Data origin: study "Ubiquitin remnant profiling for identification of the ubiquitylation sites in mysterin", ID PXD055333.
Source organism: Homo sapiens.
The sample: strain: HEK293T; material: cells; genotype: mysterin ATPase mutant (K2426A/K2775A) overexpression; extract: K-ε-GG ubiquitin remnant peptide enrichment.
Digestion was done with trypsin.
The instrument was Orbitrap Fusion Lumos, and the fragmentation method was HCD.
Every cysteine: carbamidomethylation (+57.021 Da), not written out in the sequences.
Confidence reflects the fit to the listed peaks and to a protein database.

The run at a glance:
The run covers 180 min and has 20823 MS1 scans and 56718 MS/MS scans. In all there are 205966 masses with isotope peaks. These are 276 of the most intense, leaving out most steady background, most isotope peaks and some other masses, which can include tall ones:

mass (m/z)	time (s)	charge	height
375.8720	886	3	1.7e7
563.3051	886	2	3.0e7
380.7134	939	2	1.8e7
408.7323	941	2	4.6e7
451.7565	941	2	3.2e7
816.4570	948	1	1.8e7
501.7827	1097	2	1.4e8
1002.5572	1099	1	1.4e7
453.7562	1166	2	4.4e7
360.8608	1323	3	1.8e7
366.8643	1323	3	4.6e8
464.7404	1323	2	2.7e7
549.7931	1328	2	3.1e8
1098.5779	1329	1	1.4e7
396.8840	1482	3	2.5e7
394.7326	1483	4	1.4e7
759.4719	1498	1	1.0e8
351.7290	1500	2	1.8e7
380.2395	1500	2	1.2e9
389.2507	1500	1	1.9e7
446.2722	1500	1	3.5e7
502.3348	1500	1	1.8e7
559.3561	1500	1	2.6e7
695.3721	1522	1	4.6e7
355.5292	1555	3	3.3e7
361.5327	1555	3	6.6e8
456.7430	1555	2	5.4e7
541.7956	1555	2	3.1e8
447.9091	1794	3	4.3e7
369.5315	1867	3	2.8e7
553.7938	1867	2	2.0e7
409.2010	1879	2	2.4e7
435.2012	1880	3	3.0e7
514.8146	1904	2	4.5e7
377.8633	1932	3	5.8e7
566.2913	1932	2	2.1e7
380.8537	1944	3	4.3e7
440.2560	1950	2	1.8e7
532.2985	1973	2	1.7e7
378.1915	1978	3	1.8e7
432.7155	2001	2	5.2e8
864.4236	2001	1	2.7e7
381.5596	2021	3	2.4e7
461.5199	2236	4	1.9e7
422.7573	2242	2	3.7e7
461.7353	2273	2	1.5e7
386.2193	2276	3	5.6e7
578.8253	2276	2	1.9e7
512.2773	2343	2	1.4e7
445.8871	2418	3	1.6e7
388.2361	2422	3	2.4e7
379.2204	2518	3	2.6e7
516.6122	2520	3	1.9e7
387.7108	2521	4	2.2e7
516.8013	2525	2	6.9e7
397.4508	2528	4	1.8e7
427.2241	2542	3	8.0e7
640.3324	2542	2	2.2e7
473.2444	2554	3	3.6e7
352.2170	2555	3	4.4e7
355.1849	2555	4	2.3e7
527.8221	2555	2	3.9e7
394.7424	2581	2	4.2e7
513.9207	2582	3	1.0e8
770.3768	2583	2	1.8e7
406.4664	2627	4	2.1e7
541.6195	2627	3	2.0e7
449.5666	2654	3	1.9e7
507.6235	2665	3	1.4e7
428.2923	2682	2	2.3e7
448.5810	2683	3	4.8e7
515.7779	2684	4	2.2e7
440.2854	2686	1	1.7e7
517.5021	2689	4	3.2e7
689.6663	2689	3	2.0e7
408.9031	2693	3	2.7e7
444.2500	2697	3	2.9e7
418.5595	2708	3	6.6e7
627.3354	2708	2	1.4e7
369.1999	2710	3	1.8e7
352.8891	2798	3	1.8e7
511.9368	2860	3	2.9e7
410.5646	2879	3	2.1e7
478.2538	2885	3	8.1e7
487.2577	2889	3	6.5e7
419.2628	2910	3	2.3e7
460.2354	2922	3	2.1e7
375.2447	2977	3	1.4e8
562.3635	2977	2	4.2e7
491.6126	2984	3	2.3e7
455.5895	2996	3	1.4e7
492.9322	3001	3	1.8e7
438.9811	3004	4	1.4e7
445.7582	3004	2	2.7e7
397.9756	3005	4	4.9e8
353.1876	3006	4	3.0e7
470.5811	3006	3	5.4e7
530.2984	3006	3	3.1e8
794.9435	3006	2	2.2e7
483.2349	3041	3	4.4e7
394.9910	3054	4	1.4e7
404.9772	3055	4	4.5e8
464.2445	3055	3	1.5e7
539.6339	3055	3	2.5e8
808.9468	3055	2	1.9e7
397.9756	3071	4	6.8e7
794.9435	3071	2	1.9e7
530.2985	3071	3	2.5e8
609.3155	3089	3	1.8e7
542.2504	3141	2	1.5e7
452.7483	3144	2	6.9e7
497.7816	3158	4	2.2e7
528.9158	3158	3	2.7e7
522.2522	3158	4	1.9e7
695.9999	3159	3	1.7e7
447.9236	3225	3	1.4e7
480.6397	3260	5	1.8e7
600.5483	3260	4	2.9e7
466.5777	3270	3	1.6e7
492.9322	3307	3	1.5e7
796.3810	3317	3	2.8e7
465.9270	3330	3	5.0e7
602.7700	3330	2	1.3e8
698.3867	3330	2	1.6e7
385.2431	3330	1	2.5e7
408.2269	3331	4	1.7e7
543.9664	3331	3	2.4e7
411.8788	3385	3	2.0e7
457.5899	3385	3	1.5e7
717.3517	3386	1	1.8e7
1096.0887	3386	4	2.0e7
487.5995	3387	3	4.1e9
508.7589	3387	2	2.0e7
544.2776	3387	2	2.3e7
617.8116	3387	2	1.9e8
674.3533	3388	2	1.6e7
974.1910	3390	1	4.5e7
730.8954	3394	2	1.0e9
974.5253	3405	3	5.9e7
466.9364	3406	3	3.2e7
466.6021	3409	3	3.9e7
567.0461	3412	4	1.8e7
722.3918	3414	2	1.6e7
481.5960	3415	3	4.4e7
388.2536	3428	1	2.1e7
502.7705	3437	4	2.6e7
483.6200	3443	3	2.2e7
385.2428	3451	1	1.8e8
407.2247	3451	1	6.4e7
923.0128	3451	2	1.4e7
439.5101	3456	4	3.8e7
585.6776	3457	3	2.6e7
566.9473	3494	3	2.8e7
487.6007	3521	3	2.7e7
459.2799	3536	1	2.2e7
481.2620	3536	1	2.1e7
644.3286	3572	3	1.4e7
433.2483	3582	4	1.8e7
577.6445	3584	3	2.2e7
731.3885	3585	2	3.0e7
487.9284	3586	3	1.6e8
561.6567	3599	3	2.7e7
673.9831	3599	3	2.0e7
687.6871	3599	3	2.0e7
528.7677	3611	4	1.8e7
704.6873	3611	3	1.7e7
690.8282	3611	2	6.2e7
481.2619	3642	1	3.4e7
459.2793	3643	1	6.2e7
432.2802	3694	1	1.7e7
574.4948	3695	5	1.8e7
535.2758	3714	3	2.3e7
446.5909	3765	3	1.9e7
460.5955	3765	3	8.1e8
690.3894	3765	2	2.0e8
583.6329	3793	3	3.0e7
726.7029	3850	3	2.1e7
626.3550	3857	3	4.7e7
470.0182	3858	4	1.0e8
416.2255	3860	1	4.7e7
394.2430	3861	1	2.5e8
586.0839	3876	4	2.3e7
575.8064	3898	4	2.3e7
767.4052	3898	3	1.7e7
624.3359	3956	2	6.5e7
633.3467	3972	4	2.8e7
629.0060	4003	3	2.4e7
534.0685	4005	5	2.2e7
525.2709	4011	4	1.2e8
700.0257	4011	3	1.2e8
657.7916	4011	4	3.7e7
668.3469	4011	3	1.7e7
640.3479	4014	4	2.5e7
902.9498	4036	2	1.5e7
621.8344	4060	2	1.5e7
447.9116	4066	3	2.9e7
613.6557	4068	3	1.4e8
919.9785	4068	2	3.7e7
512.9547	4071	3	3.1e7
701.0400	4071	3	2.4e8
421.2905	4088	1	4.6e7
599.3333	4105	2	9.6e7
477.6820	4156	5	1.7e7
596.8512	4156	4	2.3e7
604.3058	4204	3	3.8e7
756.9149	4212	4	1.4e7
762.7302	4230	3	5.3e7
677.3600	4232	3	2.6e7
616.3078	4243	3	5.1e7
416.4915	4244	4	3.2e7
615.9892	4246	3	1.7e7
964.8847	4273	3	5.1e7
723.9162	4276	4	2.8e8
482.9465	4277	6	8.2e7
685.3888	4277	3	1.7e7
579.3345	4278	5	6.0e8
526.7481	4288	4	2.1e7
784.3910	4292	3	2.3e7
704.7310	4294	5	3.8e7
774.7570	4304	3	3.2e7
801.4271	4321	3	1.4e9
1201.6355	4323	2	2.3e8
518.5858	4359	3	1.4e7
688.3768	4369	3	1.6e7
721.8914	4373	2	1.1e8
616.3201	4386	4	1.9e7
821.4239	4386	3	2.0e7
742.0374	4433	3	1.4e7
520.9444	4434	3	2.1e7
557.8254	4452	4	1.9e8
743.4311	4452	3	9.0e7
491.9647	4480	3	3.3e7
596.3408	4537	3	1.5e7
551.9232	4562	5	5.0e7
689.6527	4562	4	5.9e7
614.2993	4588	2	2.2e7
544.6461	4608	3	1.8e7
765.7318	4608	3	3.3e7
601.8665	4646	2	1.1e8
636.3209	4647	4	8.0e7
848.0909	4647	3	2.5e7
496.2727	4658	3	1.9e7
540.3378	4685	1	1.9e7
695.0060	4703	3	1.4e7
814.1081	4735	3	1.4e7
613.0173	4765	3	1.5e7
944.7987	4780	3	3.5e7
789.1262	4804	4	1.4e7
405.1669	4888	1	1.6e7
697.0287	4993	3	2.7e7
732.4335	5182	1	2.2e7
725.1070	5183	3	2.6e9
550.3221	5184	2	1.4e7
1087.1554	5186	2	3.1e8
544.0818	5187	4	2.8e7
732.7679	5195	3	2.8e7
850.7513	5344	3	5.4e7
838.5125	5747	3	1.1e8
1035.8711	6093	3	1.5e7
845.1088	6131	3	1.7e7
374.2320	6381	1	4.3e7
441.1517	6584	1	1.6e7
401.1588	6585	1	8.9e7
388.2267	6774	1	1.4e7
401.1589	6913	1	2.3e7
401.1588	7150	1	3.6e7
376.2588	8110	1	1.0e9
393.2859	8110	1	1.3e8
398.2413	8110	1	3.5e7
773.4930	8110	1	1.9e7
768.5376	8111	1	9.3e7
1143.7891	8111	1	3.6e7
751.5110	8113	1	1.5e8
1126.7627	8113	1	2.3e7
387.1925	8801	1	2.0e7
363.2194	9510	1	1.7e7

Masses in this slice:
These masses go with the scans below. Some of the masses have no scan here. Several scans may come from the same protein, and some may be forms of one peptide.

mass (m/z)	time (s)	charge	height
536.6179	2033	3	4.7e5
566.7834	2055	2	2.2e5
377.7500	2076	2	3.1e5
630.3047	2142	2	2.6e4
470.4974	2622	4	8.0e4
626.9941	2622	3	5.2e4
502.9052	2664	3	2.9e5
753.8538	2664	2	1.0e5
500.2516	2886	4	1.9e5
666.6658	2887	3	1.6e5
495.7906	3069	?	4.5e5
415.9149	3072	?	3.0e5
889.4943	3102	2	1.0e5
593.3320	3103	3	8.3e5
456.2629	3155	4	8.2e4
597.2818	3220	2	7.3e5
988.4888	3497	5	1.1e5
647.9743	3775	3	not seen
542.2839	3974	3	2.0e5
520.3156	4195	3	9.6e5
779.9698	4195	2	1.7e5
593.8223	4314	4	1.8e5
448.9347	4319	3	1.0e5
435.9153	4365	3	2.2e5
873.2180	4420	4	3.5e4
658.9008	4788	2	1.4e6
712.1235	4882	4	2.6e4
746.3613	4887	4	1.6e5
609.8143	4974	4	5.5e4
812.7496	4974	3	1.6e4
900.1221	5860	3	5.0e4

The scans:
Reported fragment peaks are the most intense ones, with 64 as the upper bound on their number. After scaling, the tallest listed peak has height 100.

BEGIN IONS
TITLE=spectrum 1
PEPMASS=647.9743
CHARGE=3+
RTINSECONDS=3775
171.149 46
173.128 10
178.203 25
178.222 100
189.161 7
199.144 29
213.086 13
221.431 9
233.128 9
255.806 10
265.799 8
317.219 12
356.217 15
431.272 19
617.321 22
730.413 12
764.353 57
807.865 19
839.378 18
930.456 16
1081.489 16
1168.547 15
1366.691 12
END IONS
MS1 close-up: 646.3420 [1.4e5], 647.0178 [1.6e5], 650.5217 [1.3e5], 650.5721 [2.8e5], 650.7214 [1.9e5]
Matches:
* VVESPDFSK(+114.04)DEDYLGK (high, 90%)
From: SEC23-interacting protein (SEC23IP, Q9Y6Y8)
Labelled peaks: a2 at 171.149 | b2 at 199.144 | y3 at 317.219 | y12(2+) at 764.353 | y13(2+) at 807.865 | y7 at 839.378 | y9 at 1168.547

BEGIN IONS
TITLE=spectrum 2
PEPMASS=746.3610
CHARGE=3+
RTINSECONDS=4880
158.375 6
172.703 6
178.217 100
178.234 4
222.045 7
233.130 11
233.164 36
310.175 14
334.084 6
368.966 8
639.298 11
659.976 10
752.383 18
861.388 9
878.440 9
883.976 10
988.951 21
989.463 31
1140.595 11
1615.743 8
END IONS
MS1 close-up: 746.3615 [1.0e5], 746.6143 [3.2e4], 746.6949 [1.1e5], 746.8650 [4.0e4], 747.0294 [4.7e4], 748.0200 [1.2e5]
Matches:
* FIPYTEEFSEK(+114.04)LEAEYK (high, 90%)
From: SEC23-interacting protein (SEC23IP, Q9Y6Y8)
Labelled peaks: a2 at 233.164 | y2 at 310.175 | y5 at 639.298 | y6 at 752.383 | y15(2+) at 988.951 | y12 at 1615.743

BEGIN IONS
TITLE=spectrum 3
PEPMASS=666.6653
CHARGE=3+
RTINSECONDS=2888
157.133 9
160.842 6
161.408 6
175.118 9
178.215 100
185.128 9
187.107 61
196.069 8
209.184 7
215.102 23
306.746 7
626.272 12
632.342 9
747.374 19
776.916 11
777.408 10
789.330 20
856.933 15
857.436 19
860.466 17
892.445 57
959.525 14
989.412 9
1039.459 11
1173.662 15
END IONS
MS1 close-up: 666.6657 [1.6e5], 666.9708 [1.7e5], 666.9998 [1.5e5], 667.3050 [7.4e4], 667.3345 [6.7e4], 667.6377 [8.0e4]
Matches:
* DVACGANHTLVLDSQK(+114.04)R (very high, 99%)
From: Protein RCC2 (RCC2, Q9P258)
Labelled peaks: y1 at 175.118 | a2 at 187.107 | b2 at 215.102 | y4 at 632.342 | y5 at 747.374 | y13(2+) at 776.916 | y14(2+) at 856.933 | y14(2+) iso1 at 857.436 | y6 at 860.466 | y15(2+) at 892.445 | y7 at 959.525 | b10 at 1039.459 | y9 at 1173.662

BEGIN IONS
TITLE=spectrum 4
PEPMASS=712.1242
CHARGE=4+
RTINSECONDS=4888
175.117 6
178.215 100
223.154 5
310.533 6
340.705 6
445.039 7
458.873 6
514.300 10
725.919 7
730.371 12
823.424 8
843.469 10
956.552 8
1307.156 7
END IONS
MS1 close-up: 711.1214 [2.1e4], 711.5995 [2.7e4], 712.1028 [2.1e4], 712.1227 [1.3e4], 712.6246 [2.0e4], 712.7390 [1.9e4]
Matches:
* YIQEQNEK(+114.04)IYAPQGLLLTDPIER (low, 60%)
From: Golgin subfamily A member 7 (GOLGA7, Q7Z5G4), if the peptide is right
Labelled peaks: y1 at 175.117 | y4 at 514.300 | y6 at 730.371 | y7 at 843.469 | y8 at 956.552

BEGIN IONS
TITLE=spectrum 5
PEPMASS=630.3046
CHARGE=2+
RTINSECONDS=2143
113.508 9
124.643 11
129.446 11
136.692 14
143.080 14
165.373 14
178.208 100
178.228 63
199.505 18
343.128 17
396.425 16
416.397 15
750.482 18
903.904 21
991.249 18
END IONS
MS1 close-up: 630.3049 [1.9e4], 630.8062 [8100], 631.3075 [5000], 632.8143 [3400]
Matches:
* AAASTDYYK(+114.04)R (low, 60%)
From: Pyruvate dehydrogenase E1 component subunit alpha, somatic form, mitochondrial (PDHA1, P08559), if the peptide is right
Labelled peaks: b2 at 143.080

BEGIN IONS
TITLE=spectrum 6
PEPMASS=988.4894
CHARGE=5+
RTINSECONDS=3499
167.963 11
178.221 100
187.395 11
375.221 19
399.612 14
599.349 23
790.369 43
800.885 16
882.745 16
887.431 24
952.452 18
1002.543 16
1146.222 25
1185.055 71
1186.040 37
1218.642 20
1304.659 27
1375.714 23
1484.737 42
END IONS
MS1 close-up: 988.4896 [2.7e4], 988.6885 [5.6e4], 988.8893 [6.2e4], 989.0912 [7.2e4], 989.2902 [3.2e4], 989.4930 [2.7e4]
Matches: unassigned

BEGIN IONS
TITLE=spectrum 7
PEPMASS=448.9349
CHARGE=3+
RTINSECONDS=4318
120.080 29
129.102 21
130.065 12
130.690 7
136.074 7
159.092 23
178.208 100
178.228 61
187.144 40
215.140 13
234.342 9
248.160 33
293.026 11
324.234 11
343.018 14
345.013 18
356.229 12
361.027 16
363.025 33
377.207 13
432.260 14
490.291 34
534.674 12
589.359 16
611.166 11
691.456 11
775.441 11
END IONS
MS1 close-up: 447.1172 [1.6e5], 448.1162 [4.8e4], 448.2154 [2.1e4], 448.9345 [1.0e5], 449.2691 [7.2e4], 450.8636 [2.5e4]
Matches:
* TIK(+114.04)LWVLETK (very high, 99%)
From: WD repeat-containing protein 43 (WDR43, Q15061)
Labelled peaks: y1-H2O at 129.102 | imm. W at 159.092 | a2 at 187.144 | b2 at 215.140 | y2 at 248.160 | y3 at 377.207 | y4 at 490.291 | y5 at 589.359 | y6 at 775.441

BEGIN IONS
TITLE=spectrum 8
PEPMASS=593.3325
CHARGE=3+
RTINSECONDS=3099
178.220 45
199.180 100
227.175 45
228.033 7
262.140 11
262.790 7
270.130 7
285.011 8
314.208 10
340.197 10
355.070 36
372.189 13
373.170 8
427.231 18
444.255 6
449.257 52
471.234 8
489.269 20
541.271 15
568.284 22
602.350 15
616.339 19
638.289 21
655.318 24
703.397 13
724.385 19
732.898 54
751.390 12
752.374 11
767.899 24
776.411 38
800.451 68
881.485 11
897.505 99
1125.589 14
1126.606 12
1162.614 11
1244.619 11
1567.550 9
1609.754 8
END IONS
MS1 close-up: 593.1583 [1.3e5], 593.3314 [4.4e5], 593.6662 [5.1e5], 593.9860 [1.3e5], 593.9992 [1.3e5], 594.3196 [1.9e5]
Matches:
* IISPK(+114.04)NNPPTIVQDK (very high, 99%)
From: TOM1-like protein 2 (TOM1L2, Q6ZVM7)
Labelled peaks: a2 at 199.180 | b2 at 227.175 | y2 at 262.140 | b3 at 314.208 | int(PK(+114.04)) at 340.197 | y3-H2O at 372.189 | y3-NH3 at 373.170 | int(SPK(+114.04)) at 427.231 | y8(2+) at 449.257 | int(K(+114.04)NN) at 471.234 | y4 at 489.269 | int(SPK(+114.04)N) at 541.271 | int(PK(+114.04)NN) at 568.284 | y5 at 602.350 | y6 at 703.397 | y12-NH3(2+) at 724.385 | y12(2+) at 732.898 | y13-NH3(2+) at 767.899 | y13(2+) at 776.411 | y7 at 800.451 | b7 at 881.485 | y8 at 897.505 | y10 at 1125.589

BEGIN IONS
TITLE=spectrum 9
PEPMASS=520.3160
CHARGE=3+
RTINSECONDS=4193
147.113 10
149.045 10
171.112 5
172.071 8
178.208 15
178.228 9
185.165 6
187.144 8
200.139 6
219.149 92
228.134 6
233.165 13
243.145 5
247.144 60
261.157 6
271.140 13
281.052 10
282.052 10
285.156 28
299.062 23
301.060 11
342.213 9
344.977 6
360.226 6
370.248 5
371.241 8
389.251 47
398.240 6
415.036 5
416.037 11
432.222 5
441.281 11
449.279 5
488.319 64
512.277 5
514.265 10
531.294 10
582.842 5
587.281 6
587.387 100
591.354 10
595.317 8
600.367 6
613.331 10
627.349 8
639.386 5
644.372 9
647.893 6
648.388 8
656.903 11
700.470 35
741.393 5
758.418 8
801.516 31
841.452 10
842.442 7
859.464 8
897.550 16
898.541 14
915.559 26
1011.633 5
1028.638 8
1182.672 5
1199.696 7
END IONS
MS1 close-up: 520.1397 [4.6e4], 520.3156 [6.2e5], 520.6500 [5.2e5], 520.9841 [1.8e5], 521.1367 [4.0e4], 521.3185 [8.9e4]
Matches:
* VFIGNLNTLVVK(+114.04)K (very high, 99%)
From: Heterogeneous nuclear ribonucleoproteins C1/C2 (HNRNPC, P07910) (or a close relative)
Labelled peaks: y1 at 147.113 | int(IG) at 171.112 | int(GN) at 172.071 | int(NL-CO) at 200.139 | a2 at 219.149 | int(NL) at 228.134 | int(FI-CO) at 233.165 | b2 at 247.144 | int(FI) at 261.157 | int(IGN) at 285.156 | b3-H2O at 342.213 | b3 at 360.226 | y2-H2O at 371.241 | y2 at 389.251 | int(IGNL) at 398.240 | int(FIGN) at 432.222 | int(VVK(+114.04)) at 441.281 | y7-H2O(2+) at 449.279 | y3 at 488.319 | b5-NH3 at 514.265 | b5 at 531.294 | y4 at 587.387 | y10-H2O(2+) at 591.354 | b6-NH3 at 627.349 | b6 at 644.372 | y11-H2O(2+) at 647.893 | y11-NH3(2+) at 648.388 | y11(2+) at 656.903 | y5 at 700.470 | b7-NH3 at 741.393 | b7 at 758.418 | y6 at 801.516 | b8-H2O at 841.452 | b8-NH3 at 842.442 | b8 at 859.464 | y7-H2O at 897.550 | y7-NH3 at 898.541 | y7 at 915.559 | y8 at 1028.638 | y10-NH3 at 1182.672 | y10 at 1199.696

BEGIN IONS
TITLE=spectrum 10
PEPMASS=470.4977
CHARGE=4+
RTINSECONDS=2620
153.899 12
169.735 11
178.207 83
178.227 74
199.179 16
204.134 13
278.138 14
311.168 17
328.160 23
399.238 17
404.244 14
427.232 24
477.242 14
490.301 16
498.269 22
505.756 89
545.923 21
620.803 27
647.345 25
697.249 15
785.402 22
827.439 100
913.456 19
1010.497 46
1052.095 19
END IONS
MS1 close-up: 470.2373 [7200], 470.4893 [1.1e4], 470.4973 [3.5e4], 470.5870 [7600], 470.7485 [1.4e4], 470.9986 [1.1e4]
Matches:
* AGGAAVVITEPEHTK(+114.04)ER (high, 90%)
From: Protein RCC2 (RCC2, Q9P258)
Labelled peaks: b5 at 328.160 | a6 at 399.238 | b6 at 427.232 | y7(2+) at 505.756 | y9(2+) at 620.803 | y4 at 647.345 | y6 at 913.456 | y7 at 1010.497

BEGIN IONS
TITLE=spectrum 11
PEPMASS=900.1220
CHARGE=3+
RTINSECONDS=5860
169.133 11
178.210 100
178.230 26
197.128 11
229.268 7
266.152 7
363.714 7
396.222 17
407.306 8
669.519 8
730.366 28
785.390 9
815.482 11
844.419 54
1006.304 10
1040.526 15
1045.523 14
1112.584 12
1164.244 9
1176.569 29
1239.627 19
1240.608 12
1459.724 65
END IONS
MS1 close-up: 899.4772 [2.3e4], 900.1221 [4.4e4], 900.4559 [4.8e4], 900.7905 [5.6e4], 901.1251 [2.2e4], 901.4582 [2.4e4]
Matches:
* K(+114.04)QSSEGIPVAQPSVMDDIEVWLR (high, 90%)
From: TOM1-like protein 2 (TOM1L2, Q6ZVM7)
Labelled peaks: int(PV-CO) at 169.133 | int(PV) at 197.128 | int(PVAQ) at 396.222 | y12(2+) at 730.366 | y13-H2O(2+) at 785.390 | y6 at 815.482 | b7 at 844.419 | b9 at 1040.526 | y8 at 1045.523 | y9 at 1176.569 | b11 at 1239.627 | y12 at 1459.724

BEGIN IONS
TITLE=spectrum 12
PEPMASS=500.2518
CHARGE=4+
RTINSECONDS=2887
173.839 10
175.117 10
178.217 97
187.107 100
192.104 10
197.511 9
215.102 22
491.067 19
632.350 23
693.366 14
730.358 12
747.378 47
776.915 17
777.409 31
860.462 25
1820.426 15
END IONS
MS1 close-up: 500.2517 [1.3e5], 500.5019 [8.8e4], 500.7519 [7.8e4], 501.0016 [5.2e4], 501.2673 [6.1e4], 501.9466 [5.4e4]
Same neutral mass as scan 3, at another charge and at about the same time. Recurring here: that scan's b2, y1, y4, y5, y6 and y13(2+).
Matches:
* DVACGANHTLVLDSQK(+114.04)R (high, 90%)
From: Protein RCC2 (RCC2, Q9P258)
Labelled peaks: y1 at 175.117 | a2 at 187.107 | b2 at 215.102 | y4 at 632.350 | y5-NH3 at 730.358 | y5 at 747.378 | y13(2+) at 776.915 | y6 at 860.462

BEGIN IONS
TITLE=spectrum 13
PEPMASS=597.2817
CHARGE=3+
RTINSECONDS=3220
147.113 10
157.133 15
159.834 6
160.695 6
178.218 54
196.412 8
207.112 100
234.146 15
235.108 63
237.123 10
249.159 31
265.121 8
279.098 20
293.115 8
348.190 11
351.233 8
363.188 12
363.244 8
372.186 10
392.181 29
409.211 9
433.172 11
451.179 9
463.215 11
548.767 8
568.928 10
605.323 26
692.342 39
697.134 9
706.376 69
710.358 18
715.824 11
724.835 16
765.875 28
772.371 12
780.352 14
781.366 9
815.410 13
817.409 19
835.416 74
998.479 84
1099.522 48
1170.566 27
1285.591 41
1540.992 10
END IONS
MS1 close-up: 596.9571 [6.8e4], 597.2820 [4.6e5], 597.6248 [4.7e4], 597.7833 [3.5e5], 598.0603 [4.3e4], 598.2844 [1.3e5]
Matches:
* VRTWYEYTWDSQR (very low, 35%)
From: Cyclic nucleotide-gated channel beta-3 (CNGB3, Q9NQW8), if the peptide is right
Labelled peaks: b6-H2O(2+) at 409.211 | b5 at 706.376 | b6-H2O at 817.409 | b6 at 835.416 | b7 at 998.479 | b8 at 1099.522 | b9 at 1285.591

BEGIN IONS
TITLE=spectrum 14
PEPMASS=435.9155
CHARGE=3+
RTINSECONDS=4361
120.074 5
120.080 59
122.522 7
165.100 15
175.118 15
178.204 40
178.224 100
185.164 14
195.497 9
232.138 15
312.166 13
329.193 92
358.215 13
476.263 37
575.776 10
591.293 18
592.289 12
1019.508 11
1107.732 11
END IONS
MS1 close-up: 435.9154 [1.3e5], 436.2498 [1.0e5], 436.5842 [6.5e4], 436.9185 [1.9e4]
Matches:
* LVK(+114.04)LFDFPGR (very high, 99%)
From: Protein RCC2 (RCC2, Q9P258)
Labelled peaks: imm. F at 120.080 | y3(2+) at 165.100 | y1 at 175.118 | a2 at 185.164 | y2 at 232.138 | y3-NH3 at 312.166 | y3 at 329.193 | y4 at 476.263 | y5 at 591.293

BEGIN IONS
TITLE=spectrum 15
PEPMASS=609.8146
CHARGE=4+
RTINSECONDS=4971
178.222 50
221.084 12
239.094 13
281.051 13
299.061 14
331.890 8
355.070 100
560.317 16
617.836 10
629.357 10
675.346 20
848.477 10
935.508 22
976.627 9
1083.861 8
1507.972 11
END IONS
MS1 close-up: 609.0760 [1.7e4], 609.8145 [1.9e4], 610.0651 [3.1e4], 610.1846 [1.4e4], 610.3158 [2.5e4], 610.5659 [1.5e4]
Matches:
* K(+114.04)GVEFPMADLDALSPIHTPQR (high, 90%)
From: TOM1-like protein 2 (TOM1L2, Q6ZVM7)
Labelled peaks: y10(2+) at 560.317 | y11(2+) at 617.836 | b5 at 675.346 | y7 at 848.477 | y8 at 935.508

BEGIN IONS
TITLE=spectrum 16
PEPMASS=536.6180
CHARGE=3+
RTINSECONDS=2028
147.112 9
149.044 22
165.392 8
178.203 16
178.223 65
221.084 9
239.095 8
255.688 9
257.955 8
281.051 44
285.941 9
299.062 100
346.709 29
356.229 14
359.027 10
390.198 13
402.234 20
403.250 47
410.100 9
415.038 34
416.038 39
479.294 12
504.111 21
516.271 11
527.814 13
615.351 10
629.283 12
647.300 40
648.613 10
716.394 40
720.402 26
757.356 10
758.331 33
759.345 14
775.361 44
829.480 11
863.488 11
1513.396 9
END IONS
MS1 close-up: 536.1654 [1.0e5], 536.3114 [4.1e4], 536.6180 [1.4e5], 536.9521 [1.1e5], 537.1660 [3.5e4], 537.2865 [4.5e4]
Matches:
* K(+114.04)VSKYIQEQNEK (low, 60%)
* KVSK(+114.04)YIQEQNEK (very low, 30%)
From: Golgin subfamily A member 7 (GOLGA7, Q7Z5G4)
Labelled peaks for the leading candidate: y1 at 147.112 | y3 at 390.198 | y5-H2O at 629.283 | y5 at 647.300 | b5 at 720.402 | y6-NH3 at 758.331 | y6 at 775.361

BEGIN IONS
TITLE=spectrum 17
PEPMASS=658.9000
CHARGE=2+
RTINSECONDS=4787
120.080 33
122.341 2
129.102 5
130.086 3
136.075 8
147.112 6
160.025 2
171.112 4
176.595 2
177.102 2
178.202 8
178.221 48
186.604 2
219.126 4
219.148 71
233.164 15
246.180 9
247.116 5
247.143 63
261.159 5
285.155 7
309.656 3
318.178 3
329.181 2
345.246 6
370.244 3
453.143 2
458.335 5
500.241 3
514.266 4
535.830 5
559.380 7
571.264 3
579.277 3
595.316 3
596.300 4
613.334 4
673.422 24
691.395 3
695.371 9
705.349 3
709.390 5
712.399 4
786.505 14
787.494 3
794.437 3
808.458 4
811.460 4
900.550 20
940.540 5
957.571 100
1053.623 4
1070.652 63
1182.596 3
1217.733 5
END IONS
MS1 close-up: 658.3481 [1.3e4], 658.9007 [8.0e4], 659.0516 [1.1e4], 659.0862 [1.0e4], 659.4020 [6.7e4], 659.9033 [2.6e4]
Against scan 9, the neutral mass is about 242.14 Da lighter. Shared peaks include scan 9's b2 and y1. Shifted by that mass: that scan's y3 to 246.180 (y2 here), y4 to 345.246 (y3 here), y5 to 458.335 (y4 here), y6 to 559.380 (y5 here), y7 to 673.422 (y6 here).
Matches:
* VFIGNLNTLVVK (very high, 99%)
From: Heterogeneous nuclear ribonucleoproteins C1/C2 (HNRNPC, P07910) (or a close relative)
Labelled peaks: imm. F at 120.080 | y1-H2O at 129.102 | y1-NH3 at 130.086 | y1 at 147.112 | int(IG) at 171.112 | a2 at 219.148 | int(FI-CO) at 233.164 | y2 at 246.180 | b2 at 247.143 | int(FI) at 261.159 | int(IGN) at 285.155 | int(FIG) at 318.178 | int(LNT) at 329.181 | y3 at 345.246 | y4 at 458.335 | b5-NH3 at 514.266 | y10(2+) at 535.830 | y5 at 559.380 | y6 at 673.422 | y7 at 786.505 | y8 at 900.550 | y9-NH3 at 940.540 | y9 at 957.571 | y10 at 1070.652

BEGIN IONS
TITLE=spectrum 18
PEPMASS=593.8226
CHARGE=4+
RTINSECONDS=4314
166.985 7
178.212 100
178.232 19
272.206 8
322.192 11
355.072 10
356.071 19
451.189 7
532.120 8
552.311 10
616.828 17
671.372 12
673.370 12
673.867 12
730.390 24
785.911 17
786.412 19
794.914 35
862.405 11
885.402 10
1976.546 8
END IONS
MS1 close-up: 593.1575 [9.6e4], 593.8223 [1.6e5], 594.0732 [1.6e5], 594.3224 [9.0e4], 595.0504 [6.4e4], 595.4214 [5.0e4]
Matches:
* QKVDSLLENLEK(+114.04)IEKEQSK (low, 60%)
* QKVDSLLENLEKIEK(+114.04)EQSK (very low, 20%)
* QKVDSLLENLEKIEKEQSK(+114.04) (very low, 5%)
From: Heterogeneous nuclear ribonucleoproteins C1/C2 (HNRNPC, P07910) (or a close relative)
Labelled peaks for the leading candidate: y8(2+) at 552.311 | y9(2+) at 616.828 | b6 at 671.372 | y10(2+) at 673.370 | y10(2+) iso1 at 673.867 | y11(2+) at 730.390 | y12-H2O(2+) at 785.911 | y12-H2O(2+) iso1 at 786.412 | y12(2+) at 794.914

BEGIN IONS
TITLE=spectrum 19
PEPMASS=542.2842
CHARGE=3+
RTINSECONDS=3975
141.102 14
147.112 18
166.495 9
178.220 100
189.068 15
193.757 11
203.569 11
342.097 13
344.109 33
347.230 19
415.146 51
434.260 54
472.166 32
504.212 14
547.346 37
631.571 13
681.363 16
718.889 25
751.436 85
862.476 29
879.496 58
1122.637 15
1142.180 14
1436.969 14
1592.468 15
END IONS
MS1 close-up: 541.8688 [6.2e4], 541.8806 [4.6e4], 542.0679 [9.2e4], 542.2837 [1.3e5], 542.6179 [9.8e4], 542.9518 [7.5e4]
Matches:
* MGSDLK(+114.04)QGFISSLK (very high, 99%)
From: SEC23-interacting protein (SEC23IP, Q9Y6Y8)
Labelled peaks: y1 at 147.112 | b2 at 189.068 | y3 at 347.230 | y4 at 434.260 | b5 at 504.212 | y5 at 547.346 | y12(2+) at 718.889 | y7 at 751.436 | y8-NH3 at 862.476 | y8 at 879.496

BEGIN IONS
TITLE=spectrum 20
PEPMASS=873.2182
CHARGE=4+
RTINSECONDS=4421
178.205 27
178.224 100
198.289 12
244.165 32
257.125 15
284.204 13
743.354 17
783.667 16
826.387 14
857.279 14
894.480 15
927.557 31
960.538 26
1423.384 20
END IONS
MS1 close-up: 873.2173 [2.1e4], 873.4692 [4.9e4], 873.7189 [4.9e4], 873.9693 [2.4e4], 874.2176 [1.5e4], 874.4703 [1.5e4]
Matches:
* VMQQQQQTTQQQLPQK(+114.04)VQAQVIQETIVPK (low, 60%)
From: Splicing factor 3A subunit 1 (SF3A1, Q15459), if the peptide is right
Labelled peaks: y2 at 244.165 | b6 at 743.354 | y8 at 927.557 | y16(2+) at 960.538

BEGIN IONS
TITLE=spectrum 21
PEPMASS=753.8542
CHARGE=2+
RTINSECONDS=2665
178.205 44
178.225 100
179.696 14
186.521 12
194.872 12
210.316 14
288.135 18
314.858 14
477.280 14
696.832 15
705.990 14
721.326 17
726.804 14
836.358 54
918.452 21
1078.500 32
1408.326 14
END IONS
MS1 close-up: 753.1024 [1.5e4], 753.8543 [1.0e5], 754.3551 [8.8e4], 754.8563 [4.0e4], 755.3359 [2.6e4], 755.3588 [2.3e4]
Matches:
* EWLK(+114.04)DTCGANAK (high, 90%)
From: Barrier-to-autointegration factor (BANF1, O75531)
Labelled peaks: a2 at 288.135 | y7 at 721.326 | y8 at 836.358 | y9 at 1078.500

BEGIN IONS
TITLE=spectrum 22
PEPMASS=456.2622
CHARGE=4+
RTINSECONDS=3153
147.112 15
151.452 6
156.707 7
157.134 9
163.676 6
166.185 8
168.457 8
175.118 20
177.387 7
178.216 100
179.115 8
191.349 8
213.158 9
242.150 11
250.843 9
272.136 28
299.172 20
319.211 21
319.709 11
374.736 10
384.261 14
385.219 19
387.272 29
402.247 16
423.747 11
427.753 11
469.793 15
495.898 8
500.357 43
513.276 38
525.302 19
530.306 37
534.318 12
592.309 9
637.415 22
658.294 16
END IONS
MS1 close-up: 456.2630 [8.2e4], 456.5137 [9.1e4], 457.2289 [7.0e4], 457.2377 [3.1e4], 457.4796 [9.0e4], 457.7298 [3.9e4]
Matches: unknown

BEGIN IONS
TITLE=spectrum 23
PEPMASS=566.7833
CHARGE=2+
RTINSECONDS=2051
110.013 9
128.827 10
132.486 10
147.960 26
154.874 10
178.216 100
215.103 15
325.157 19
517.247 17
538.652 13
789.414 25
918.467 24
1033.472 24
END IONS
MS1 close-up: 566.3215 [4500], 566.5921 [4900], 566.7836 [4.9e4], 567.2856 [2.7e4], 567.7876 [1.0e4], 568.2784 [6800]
Matches:
* VDTQEK(+114.04)NGK (moderate, 70%)
* VDTQEKNGK(+114.04) (very low, 20%)
From: SH2 domain-containing adapter protein E (SHE, Q5VZ18)
Labelled peaks for the leading candidate: b2 at 215.103 | y8(2+) at 517.247 | y7 at 918.467 | y8 at 1033.472

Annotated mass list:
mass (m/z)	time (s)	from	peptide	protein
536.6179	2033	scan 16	K(+114.04)VSKYIQEQNEK (site uncertain)	GOLGA7
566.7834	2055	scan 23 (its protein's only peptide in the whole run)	VDTQEK(+114.04)NGK (site uncertain)	SHE (rests on one peptide)
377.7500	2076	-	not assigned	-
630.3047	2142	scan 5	AAASTDYYK(+114.04)R (uncertain)	PDHA1, if the peptide is right
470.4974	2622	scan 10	AGGAAVVITEPEHTK(+114.04)ER	RCC2
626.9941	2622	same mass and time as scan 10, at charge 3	AGGAAVVITEPEHTK(+114.04)ER	RCC2
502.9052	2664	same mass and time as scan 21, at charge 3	EWLK(+114.04)DTCGANAK	BANF1
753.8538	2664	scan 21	EWLK(+114.04)DTCGANAK	BANF1
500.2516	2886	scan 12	DVACGANHTLVLDSQK(+114.04)R	RCC2
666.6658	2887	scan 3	DVACGANHTLVLDSQK(+114.04)R	RCC2
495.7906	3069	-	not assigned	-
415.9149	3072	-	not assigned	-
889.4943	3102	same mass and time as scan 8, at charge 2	IISPK(+114.04)NNPPTIVQDK	TOM1L2
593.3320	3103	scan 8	IISPK(+114.04)NNPPTIVQDK	TOM1L2
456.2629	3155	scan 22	not assigned	-
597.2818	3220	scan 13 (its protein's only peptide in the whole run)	VRTWYEYTWDSQR (only a guess)	CNGB3, if the peptide is right (rests on one peptide)
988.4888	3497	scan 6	not assigned	-
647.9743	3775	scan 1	VVESPDFSK(+114.04)DEDYLGK	SEC23IP
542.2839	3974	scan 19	MGSDLK(+114.04)QGFISSLK	SEC23IP
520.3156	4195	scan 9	VFIGNLNTLVVK(+114.04)K	HNRNPC (or a close relative)
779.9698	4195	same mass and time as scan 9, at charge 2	VFIGNLNTLVVK(+114.04)K	HNRNPC (or a close relative)
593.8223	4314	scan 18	QKVDSLLENLEK(+114.04)IEKEQSK (site uncertain)	HNRNPC (or a close relative)
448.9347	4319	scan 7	TIK(+114.04)LWVLETK	WDR43
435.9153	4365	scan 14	LVK(+114.04)LFDFPGR	RCC2
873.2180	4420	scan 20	VMQQQQQTTQQQLPQK(+114.04)VQAQVIQETIVPK (uncertain)	SF3A1, if the peptide is right
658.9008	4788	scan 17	VFIGNLNTLVVK	HNRNPC (or a close relative)
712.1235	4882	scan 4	YIQEQNEK(+114.04)IYAPQGLLLTDPIER (uncertain)	GOLGA7, if the peptide is right
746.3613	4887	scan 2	FIPYTEEFSEK(+114.04)LEAEYK	SEC23IP
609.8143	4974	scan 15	K(+114.04)GVEFPMADLDALSPIHTPQR	TOM1L2
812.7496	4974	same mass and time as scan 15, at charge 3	K(+114.04)GVEFPMADLDALSPIHTPQR	TOM1L2
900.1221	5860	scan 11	K(+114.04)QSSEGIPVAQPSVMDDIEVWLR	TOM1L2

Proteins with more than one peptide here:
- Scans 1, 2 and 19: 3 peptides of SEC23-interacting protein (SEC23IP, Q9Y6Y8). These scans cover residues 355-371, 866-879 and 923-938 of its 1000 residues.
- Scans 3, 10, 12 and 14: 3 peptides of Protein RCC2 (RCC2, Q9P258). These scans cover residues 78-94, 334-350 and 375-384 of its 522 residues.
- Scans 8, 11 and 15: 3 peptides of TOM1-like protein 2 (TOM1L2, Q6ZVM7). These scans cover residues 102-116, 147-167 and 421-443 of its 507 residues.
- Scans 9, 17 and 18: 3 peptides of Heterogeneous nuclear ribonucleoproteins C1/C2 (HNRNPC, P07910). These scans cover residues 18-30 and 205-223 of its 306 residues. Each could also come from a close relative.